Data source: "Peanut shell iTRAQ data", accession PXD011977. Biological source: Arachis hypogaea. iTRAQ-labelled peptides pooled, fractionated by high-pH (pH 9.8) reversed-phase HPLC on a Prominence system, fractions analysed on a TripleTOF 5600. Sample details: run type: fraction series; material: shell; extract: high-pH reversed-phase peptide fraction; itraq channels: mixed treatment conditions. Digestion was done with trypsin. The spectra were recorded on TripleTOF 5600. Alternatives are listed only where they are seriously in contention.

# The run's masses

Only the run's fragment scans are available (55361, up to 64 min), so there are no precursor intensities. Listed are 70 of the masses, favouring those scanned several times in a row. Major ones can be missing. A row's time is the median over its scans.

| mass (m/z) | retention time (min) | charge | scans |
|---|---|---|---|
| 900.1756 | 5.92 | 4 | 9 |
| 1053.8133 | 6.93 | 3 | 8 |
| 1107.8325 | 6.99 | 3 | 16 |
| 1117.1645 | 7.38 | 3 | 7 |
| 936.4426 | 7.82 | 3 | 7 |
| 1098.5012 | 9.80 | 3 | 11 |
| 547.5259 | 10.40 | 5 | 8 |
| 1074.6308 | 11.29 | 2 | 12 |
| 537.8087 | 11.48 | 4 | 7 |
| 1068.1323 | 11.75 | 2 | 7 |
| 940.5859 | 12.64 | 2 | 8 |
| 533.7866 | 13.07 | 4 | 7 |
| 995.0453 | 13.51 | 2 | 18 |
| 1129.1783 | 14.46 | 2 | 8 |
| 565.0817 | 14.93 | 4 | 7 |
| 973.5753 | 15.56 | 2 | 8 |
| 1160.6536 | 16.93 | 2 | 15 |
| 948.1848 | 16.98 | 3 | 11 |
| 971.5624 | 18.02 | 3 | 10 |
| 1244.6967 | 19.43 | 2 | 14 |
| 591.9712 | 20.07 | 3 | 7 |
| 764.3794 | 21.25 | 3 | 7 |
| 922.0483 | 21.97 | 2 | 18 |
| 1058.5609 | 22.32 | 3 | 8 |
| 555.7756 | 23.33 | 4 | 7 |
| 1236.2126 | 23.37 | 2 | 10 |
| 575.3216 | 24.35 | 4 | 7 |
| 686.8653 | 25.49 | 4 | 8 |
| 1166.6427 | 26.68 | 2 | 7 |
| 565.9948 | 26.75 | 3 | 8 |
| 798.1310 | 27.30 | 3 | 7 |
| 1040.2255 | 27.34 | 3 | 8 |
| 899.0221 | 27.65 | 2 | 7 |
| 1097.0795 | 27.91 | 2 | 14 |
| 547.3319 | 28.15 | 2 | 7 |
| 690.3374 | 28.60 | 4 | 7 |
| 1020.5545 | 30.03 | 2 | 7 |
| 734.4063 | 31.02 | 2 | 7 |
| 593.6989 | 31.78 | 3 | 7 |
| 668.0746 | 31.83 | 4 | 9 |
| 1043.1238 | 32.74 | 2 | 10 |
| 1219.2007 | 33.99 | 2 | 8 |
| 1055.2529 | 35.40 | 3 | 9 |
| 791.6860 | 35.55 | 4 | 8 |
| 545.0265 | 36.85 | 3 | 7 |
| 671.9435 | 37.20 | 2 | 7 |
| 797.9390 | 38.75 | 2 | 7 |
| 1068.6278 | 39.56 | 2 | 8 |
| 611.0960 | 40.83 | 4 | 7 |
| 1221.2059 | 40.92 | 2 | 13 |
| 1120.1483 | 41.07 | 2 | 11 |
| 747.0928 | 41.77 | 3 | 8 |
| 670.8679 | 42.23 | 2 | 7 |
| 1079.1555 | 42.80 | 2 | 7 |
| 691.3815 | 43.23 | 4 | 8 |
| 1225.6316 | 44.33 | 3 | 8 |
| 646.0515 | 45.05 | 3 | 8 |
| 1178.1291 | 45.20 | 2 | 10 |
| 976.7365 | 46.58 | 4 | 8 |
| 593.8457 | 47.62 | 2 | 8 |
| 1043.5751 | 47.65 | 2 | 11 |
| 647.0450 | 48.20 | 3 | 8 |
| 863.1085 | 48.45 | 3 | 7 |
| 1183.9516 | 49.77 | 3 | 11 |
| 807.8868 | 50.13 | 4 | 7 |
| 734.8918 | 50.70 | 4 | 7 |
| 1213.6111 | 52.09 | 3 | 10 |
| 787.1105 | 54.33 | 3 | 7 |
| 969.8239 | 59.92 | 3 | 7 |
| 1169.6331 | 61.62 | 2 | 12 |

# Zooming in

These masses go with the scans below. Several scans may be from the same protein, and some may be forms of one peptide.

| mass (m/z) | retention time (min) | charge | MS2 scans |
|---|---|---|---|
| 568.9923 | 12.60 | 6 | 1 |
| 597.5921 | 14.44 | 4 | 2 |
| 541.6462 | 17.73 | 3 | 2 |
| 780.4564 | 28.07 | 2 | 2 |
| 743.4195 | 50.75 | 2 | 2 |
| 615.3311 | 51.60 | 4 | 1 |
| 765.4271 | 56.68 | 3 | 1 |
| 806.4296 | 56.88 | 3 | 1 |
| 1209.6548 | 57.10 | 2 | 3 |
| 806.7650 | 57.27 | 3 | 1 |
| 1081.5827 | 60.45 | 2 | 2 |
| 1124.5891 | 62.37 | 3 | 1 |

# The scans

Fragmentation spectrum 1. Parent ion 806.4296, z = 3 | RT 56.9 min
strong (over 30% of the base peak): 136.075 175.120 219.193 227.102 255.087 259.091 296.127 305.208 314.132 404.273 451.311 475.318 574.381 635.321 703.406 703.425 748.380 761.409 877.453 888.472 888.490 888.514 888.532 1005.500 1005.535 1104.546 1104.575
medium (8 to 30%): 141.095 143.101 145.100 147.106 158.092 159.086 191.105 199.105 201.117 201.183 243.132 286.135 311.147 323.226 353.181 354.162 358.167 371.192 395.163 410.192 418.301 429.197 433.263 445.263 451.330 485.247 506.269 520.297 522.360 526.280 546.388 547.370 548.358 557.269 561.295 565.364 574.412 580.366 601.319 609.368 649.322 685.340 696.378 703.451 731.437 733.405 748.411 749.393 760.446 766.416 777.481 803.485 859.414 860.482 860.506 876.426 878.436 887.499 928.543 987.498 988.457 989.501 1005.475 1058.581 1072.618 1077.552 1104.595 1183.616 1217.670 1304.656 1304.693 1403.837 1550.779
Hits:
* [+304.2054]-VAVEGQPDTIVQDIENMVR [high]
Peak assignments: y1-NH3 = 158.092, y1 = 175.120, b2 = 475.318, a3 = 546.388, b3 = 574.381, b4 = 703.425, b5 = 760.446, y6 = 761.409, y7-NH3 = 859.414, y7 = 876.426, b6 = 888.514, b9-H2O = 1183.616

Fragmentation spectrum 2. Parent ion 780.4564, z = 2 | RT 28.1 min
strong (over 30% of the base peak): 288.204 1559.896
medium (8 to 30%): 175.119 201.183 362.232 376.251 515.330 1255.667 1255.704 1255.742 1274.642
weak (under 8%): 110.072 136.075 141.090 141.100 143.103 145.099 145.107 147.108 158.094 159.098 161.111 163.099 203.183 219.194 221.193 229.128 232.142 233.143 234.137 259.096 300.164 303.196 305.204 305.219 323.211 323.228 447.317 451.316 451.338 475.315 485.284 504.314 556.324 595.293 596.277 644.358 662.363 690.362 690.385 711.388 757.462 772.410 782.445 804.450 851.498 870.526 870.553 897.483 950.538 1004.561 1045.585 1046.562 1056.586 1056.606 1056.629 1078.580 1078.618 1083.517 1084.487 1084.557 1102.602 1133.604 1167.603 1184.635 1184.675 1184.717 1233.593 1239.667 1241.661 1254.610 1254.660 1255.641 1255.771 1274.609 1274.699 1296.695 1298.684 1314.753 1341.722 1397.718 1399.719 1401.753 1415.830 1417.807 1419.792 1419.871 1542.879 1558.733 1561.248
Hits:
* [+304.2054]-AQGEILEGLVAR [high]
Peak assignments: y1-NH3 = 158.094, y1 = 175.119, y2-NH3 = 229.128, b1 = 376.251, b2 = 504.314, y5 = 515.330, b4 = 690.362, y7 = 757.462, y8 = 870.553, b7 = 1045.585, y10 = 1056.606, b8 = 1102.602, y11 = 1184.675, b10 = 1314.753

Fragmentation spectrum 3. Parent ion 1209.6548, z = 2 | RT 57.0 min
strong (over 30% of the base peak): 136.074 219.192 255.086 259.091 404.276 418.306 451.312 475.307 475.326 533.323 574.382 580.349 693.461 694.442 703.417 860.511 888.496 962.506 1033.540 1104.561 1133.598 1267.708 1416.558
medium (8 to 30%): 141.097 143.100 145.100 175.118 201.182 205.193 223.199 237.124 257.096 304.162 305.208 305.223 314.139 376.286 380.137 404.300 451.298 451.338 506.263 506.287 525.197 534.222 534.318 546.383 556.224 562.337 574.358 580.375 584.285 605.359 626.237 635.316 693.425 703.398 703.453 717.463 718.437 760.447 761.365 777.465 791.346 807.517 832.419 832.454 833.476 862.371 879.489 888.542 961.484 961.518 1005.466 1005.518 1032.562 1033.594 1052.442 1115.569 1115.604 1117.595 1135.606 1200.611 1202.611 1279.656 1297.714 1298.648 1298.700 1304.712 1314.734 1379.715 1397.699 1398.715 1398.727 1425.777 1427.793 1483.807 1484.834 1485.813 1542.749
Hits:
* [+304.2054]-VAVEGQPESIVQEIETMVR [very high]
Peak assignments: y1 = 175.118, a1 = 376.286, b1 = 404.276, b2 = 475.326, a3 = 546.383, b3 = 574.382, y5 = 635.316, b4 = 703.417, b5 = 760.447, a6 = 860.511, b6 = 888.496, y8 = 1005.518, y9 = 1104.561, y10-NH3 = 1200.611, b10-NH3 = 1297.714, y11 = 1304.712, b10 = 1314.734

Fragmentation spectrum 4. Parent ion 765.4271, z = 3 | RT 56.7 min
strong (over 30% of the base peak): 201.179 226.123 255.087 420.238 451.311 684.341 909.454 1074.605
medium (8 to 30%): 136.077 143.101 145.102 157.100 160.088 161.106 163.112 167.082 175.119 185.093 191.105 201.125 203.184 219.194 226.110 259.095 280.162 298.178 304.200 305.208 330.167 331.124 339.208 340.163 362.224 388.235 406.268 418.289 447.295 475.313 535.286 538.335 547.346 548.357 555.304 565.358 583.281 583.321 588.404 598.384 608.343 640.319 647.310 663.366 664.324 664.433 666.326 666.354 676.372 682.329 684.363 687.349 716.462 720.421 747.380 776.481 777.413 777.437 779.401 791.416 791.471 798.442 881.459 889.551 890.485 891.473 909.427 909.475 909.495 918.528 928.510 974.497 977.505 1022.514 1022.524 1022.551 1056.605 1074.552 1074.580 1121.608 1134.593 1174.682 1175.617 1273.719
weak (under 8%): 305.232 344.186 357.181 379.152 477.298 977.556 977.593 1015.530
Hits:
* [+304.2054]-DYTPQLVVPSILEFVNR [very high]
Peak assignments: immonium Y = 136.077, y1 = 175.119, internal PSI = 298.178, y3 = 388.235, b1 = 420.238, a2 = 555.304, y5-NH3 = 647.310, b3 = 684.341, y6 = 777.437, b5 = 909.454, y8 = 977.556, b6 = 1022.551, y9-H2O = 1056.605, y9 = 1074.605, b7 = 1121.608

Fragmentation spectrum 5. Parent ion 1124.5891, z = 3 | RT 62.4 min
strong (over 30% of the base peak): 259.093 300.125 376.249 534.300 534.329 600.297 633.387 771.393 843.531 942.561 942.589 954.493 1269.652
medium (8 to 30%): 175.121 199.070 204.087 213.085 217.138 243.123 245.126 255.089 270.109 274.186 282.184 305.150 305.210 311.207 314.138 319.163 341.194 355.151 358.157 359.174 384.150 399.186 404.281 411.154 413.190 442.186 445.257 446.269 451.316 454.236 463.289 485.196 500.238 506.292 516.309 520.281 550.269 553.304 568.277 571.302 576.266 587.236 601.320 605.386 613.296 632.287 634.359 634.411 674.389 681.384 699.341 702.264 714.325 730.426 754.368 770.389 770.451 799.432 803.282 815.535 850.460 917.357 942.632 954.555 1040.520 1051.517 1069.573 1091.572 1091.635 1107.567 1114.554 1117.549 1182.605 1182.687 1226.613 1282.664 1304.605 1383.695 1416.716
Hits:
* [+304.2054]-ASAVPIVPDSEGTDTNPFSLDALAVFMFR [high]
Peak assignments: y1 = 175.121, whole tag = 305.210, b1 = 376.249, internal VPDS = 399.186, b2 = 463.289, b3-H2O = 516.309, b3 = 534.329, y4 = 600.297, b4 = 633.387, b5 = 730.426, y6 = 770.389, b6 = 843.531, b7 = 942.589, y11 = 1269.652, y12 = 1416.716

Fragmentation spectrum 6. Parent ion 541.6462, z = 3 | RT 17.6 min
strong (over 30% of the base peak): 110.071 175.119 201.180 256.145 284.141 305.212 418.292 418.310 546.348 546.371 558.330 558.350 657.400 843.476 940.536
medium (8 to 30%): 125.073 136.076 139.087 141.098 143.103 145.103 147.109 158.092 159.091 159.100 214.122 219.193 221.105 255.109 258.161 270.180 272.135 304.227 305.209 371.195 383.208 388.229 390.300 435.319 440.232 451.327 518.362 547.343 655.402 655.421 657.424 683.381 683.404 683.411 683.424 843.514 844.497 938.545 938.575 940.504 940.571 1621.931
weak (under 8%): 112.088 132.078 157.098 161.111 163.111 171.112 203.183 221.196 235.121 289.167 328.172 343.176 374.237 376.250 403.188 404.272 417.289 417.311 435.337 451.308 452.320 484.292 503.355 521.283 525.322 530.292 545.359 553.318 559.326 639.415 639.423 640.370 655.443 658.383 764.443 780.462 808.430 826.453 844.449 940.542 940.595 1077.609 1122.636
Hits:
* [+304.2054]-LQHPWVGIVNR [very high]
Peak assignments: immonium H = 110.071, immonium R-NH3 = 112.088, y1-NH3 = 158.092, immonium W = 159.091, internal GI = 171.112, y1 = 175.119, internal VGI = 270.180, y2-NH3 = 272.135, y2 = 289.167, whole tag = 305.212, internal WVG = 343.176, y3-NH3 = 371.195, internal PWV = 383.208, y3 = 388.229, a1 = 390.300, b1 = 418.292, y4-NH3 = 484.292, a2 = 518.362, b2 = 546.348, b7-NH3++ = 553.318, y5 = 558.330, y6-NH3 = 640.370, a3 = 655.421, y6 = 657.400, b3 = 683.411, b4 = 780.462, y7-NH3 = 826.453, y7 = 843.476, y8 = 940.536, y9 = 1077.609, b7 = 1122.636

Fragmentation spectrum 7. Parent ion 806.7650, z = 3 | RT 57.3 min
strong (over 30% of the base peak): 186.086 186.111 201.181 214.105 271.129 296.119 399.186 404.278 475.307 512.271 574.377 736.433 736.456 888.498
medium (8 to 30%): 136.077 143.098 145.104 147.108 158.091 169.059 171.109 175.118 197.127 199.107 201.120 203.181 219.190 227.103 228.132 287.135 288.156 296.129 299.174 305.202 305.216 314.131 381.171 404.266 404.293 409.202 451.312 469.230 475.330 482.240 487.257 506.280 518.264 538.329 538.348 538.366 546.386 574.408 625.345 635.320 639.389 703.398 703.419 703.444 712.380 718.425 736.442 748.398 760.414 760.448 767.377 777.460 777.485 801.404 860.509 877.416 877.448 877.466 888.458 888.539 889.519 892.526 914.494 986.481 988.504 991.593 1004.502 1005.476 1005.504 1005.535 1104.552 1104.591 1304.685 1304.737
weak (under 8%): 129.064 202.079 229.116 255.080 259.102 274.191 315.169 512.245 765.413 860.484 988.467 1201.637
The same neutral mass as scan 3, in a different charge state and at about the same time. Recurring here: that scan's b3, b4, b5, b6, y1, y5, y8 and y11.
Hits:
* [+304.2054]-VAVEGQPESIVQEIETMVR [very high]
Peak assignments: y1-NH3 = 158.091, y1 = 175.118, y2 = 274.191, internal PES = 314.131, b1 = 404.278, y4 = 506.280, a3 = 546.386, b3 = 574.377, y5 = 635.320, b4 = 703.419, y6 = 748.398, b5 = 760.448, a6 = 860.509, y7 = 877.448, b6 = 888.498, y8-NH3 = 988.467, y8 = 1005.504, y9 = 1104.591, b9 = 1201.637, y11 = 1304.685

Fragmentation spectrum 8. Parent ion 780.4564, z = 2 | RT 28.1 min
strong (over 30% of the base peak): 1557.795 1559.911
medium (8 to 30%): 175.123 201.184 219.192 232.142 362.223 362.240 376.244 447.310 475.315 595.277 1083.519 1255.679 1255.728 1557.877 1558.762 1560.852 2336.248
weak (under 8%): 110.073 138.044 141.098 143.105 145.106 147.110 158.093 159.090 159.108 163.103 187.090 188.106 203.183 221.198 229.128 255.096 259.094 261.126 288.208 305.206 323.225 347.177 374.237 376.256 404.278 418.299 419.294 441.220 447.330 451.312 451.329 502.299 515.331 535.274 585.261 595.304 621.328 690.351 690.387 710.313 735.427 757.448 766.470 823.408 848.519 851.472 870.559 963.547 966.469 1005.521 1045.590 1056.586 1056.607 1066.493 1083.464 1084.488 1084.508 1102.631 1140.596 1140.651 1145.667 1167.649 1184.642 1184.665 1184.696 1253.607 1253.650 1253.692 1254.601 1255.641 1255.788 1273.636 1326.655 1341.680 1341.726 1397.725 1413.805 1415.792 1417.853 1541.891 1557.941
The same precursor as scan 2 and at about the same time. The peaks in common include scan 2's b1, b7, y5, y7, y10 and y11.
Hits:
* [+304.2054]-AQGEILEGLVAR [high]
Peak assignments: y1-NH3 = 158.093, y2-NH3 = 229.128, b1 = 376.244, y5 = 515.331, y7 = 757.448, b7 = 1045.590, y10 = 1056.607, y11-NH3 = 1167.649, y11 = 1184.665, parent = 1559.911

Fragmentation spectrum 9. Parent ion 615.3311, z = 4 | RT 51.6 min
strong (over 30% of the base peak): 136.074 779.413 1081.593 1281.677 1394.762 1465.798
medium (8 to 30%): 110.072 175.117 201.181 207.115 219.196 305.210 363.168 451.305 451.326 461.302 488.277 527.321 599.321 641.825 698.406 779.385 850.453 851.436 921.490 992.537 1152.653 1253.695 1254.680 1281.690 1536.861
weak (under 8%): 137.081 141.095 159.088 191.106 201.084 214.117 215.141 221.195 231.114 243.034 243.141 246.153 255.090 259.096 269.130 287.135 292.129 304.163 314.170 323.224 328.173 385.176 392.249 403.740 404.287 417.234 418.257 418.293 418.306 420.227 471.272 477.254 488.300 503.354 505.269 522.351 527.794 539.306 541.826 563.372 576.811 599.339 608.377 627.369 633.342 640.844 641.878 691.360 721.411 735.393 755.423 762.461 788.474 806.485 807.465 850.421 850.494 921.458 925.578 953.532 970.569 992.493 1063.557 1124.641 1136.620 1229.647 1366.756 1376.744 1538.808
Hits:
* [+304.2054]-RFPTFQAELAAAAYQALER as its M+1 isotope [very high]
Peak assignments: immonium Y = 136.074, y1 = 175.117, y2-NH3 = 287.135, y2 = 304.163, internal AEL = 314.170, internal AYQ = 363.168, b4++ = 403.740, y4 = 488.277, y5-NH3 = 599.321, b2 = 608.377, y6 = 779.413, b4-H2O = 788.474, b4 = 806.485, y7 = 850.453, y8 = 921.490, y10 = 1063.557, b6 = 1081.593, b7 = 1152.653, a8 = 1253.695, b8 = 1281.690, y13 = 1376.744, b9 = 1394.762, b10 = 1465.798, b11 = 1536.861

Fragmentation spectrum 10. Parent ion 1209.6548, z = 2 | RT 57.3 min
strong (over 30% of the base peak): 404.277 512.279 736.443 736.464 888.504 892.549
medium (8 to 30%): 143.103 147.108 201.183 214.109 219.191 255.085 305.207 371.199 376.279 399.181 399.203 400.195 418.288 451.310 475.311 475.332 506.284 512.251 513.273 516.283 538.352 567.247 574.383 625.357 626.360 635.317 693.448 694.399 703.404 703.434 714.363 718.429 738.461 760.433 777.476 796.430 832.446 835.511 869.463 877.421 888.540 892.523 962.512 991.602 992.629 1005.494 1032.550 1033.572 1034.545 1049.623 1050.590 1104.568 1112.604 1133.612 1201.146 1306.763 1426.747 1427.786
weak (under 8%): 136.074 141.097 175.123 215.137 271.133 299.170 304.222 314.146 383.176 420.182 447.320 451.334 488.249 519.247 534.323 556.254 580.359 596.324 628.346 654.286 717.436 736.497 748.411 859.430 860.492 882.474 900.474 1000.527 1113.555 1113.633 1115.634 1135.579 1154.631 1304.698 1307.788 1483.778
Same precursor as scan 3 and at about the same time. Shared peaks include scan 3's b1, b3, b4, b6, y5, y9 and y11.
Hits:
* [+304.2054]-VAVEGQPESIVQEIETMVR [very high]
Peak assignments: a1 = 376.279, b1 = 404.277, a2 = 447.320, b2 = 475.311, y4 = 506.284, b3 = 574.383, y5 = 635.317, b4 = 703.434, y6 = 748.411, y7-H2O = 859.430, b6 = 888.504, y8 = 1005.494, y9 = 1104.568, parent-NH3++ = 1201.146, y11 = 1304.698

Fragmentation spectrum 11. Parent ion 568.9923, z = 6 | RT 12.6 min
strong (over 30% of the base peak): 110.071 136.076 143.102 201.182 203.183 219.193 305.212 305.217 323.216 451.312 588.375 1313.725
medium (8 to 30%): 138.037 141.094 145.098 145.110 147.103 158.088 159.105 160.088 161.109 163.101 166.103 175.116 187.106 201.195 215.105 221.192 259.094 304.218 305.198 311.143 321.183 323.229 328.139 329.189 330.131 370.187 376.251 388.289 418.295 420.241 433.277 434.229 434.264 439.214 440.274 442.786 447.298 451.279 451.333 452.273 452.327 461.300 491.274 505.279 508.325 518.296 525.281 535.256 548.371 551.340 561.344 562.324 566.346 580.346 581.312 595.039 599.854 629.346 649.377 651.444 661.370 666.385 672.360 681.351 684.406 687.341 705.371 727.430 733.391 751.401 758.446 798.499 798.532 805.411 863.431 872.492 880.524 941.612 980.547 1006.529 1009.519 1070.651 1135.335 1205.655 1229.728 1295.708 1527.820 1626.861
Hits:
* [+304.2054]-FK[+304.2054]GEQDVDVTNISHK[+304.2054]PIHK[+304.2054] [high]
Peak assignments: immonium H = 110.071, whole tag = 305.212, internal DVD = 330.131, b2++ = 442.786, y1 = 451.312, b1 = 452.273, y9+++ = 561.344, y2 = 588.375, y10+++ = 595.039, b5++ = 599.854, y12+++ = 666.385, y4 = 798.499, b3 = 941.612, b4 = 1070.651, b6-H2O = 1295.708, b6 = 1313.725, b8 = 1527.820

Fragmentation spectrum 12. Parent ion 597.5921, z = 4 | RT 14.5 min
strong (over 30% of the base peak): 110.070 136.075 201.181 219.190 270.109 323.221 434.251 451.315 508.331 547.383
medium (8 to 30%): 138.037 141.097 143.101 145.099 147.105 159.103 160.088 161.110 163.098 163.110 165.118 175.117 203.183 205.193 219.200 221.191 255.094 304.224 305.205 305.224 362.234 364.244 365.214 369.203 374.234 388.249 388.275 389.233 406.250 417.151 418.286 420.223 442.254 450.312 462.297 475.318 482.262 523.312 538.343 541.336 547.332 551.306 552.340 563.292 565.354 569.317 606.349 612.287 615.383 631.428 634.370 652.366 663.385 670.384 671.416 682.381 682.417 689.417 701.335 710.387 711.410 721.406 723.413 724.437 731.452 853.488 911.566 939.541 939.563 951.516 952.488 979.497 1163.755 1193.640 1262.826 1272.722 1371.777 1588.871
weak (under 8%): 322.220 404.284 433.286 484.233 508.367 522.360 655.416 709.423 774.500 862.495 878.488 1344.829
Hits:
* [+304.2054]-GLVDLHHPVVSQEYGK[+304.2054] as its M+1 isotope [high]
Peak assignments: immonium H = 110.070, immonium Y = 136.075, b1 = 362.234, y1 = 451.315, b2 = 475.318, y2 = 508.331, y3 = 671.416, b4 = 689.417, a6 = 911.566, b6 = 939.563, b9 = 1272.722

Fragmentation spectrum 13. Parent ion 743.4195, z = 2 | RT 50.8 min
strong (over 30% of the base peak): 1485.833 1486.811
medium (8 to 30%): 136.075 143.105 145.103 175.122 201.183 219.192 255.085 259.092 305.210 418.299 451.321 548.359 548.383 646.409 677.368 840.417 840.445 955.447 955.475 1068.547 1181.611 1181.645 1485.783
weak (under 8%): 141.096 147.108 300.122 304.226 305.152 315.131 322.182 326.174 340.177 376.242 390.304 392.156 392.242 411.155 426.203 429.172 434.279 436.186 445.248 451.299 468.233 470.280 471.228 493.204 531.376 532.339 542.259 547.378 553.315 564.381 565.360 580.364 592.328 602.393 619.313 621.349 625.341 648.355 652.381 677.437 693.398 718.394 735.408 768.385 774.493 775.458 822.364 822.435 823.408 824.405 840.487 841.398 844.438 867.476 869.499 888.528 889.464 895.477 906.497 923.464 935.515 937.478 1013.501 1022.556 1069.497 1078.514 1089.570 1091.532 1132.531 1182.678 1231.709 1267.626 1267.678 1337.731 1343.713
Hits:
* [+304.2054]-LLDEMEK[+304.2054] [moderate]
Peak assignments: a1 = 390.304, b1 = 418.299, y1 = 451.321, b2 = 531.376, y2 = 580.364, b3 = 646.409, y3-H2O = 693.398, b4 = 775.458, y4-H2O = 822.435, y4-NH3 = 823.408, y4-NH3 isotope = 824.405, y4 = 840.445, b5 = 906.497, y5-H2O = 937.478, y5 = 955.475, y6 = 1068.547

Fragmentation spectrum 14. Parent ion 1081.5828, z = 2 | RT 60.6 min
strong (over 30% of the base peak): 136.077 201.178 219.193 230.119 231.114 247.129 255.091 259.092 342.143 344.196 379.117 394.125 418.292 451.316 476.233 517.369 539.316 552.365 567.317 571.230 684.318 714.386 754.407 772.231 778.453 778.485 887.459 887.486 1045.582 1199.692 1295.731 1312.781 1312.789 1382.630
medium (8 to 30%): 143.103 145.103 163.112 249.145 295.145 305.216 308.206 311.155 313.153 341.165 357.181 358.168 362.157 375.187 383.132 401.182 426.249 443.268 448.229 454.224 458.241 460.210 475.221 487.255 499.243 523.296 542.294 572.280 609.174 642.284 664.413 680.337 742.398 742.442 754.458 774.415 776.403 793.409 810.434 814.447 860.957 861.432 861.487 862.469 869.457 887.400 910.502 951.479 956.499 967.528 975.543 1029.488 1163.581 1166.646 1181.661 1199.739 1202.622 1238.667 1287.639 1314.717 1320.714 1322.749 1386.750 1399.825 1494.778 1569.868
Hits:
* [+304.2054]-IVFNPPINISSTMEFF as its M+2 isotope [moderate]
Peak assignments: y2-H2O = 295.145, y2 = 313.153, b1 = 418.292, b2 = 517.369, b4 = 778.485, b8 = 1199.692, b9 = 1312.789, b10 = 1399.825, b12-H2O = 1569.868

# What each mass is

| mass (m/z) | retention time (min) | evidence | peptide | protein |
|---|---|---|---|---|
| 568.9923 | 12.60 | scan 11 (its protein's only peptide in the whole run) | [+304.2054]-FK[+304.2054]GEQDVDVTNISHK[+304.2054]PIHK[+304.2054] | Acetyltransferase (A0A445BS63) (rests on one peptide) |
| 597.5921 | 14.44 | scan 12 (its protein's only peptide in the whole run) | [+304.2054]-GLVDLHHPVVSQEYGK[+304.2054] as its M+1 isotope | L-cysteine desulfhydrase (A0A6B9VA39) (rests on one peptide) |
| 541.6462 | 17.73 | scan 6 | [+304.2054]-LQHPWVGIVNR | Dynamin-related protein 1E (A0A445CUQ5) |
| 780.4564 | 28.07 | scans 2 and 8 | [+304.2054]-AQGEILEGLVAR | tRNA ligase phosphodiesterase domain-containing protein (A0A445AA80) |
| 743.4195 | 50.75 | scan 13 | [+304.2054]-LLDEMEK[+304.2054] (uncertain) | - |
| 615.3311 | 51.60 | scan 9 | [+304.2054]-RFPTFQAELAAAAYQALER as its M+1 isotope | Dynamin-related protein 1E (A0A445CUQ5) |
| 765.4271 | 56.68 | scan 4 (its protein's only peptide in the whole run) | [+304.2054]-DYTPQLVVPSILEFVNR | L-cysteine desulfhydrase (A0A6B9VA39) (rests on one peptide) |
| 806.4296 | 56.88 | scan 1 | [+304.2054]-VAVEGQPDTIVQDIENMVR | a variant or close relative of Dynamin-related protein 1E (A0A445CUQ5) |
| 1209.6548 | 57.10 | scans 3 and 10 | [+304.2054]-VAVEGQPESIVQEIETMVR | Dynamin-related protein 1E (A0A445CUQ5) |
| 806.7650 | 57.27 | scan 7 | [+304.2054]-VAVEGQPESIVQEIETMVR | Dynamin-related protein 1E (A0A445CUQ5) |
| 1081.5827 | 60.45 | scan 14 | [+304.2054]-IVFNPPINISSTMEFF as its M+2 isotope (uncertain) | tRNA ligase phosphodiesterase domain-containing protein (A0A445AA80), if the peptide is right |
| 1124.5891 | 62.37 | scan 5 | [+304.2054]-ASAVPIVPDSEGTDTNPFSLDALAVFMFR | tRNA ligase phosphodiesterase domain-containing protein (A0A445AA80) |

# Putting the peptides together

- Scans 1, 3, 6, 7, 9 and 10: 4 peptides of Dynamin-related protein 1E (Ahy_A06g029976, A0A445CUQ5) or of its close relatives.
- Scans 2, 5 and 8: 2 peptides of tRNA ligase phosphodiesterase domain-containing protein (Ahy_B03g068479, A0A445AA80). These scans cover residues 389-400 and 844-872 of its 1179 residues. Scan 14 may belong here too.
- Scans 4 and 12: 2 peptides of L-cysteine desulfhydrase (DS421_19g649550, A0A6B9VA39). These scans cover residues 295-310 and 323-339 of its 473 residues.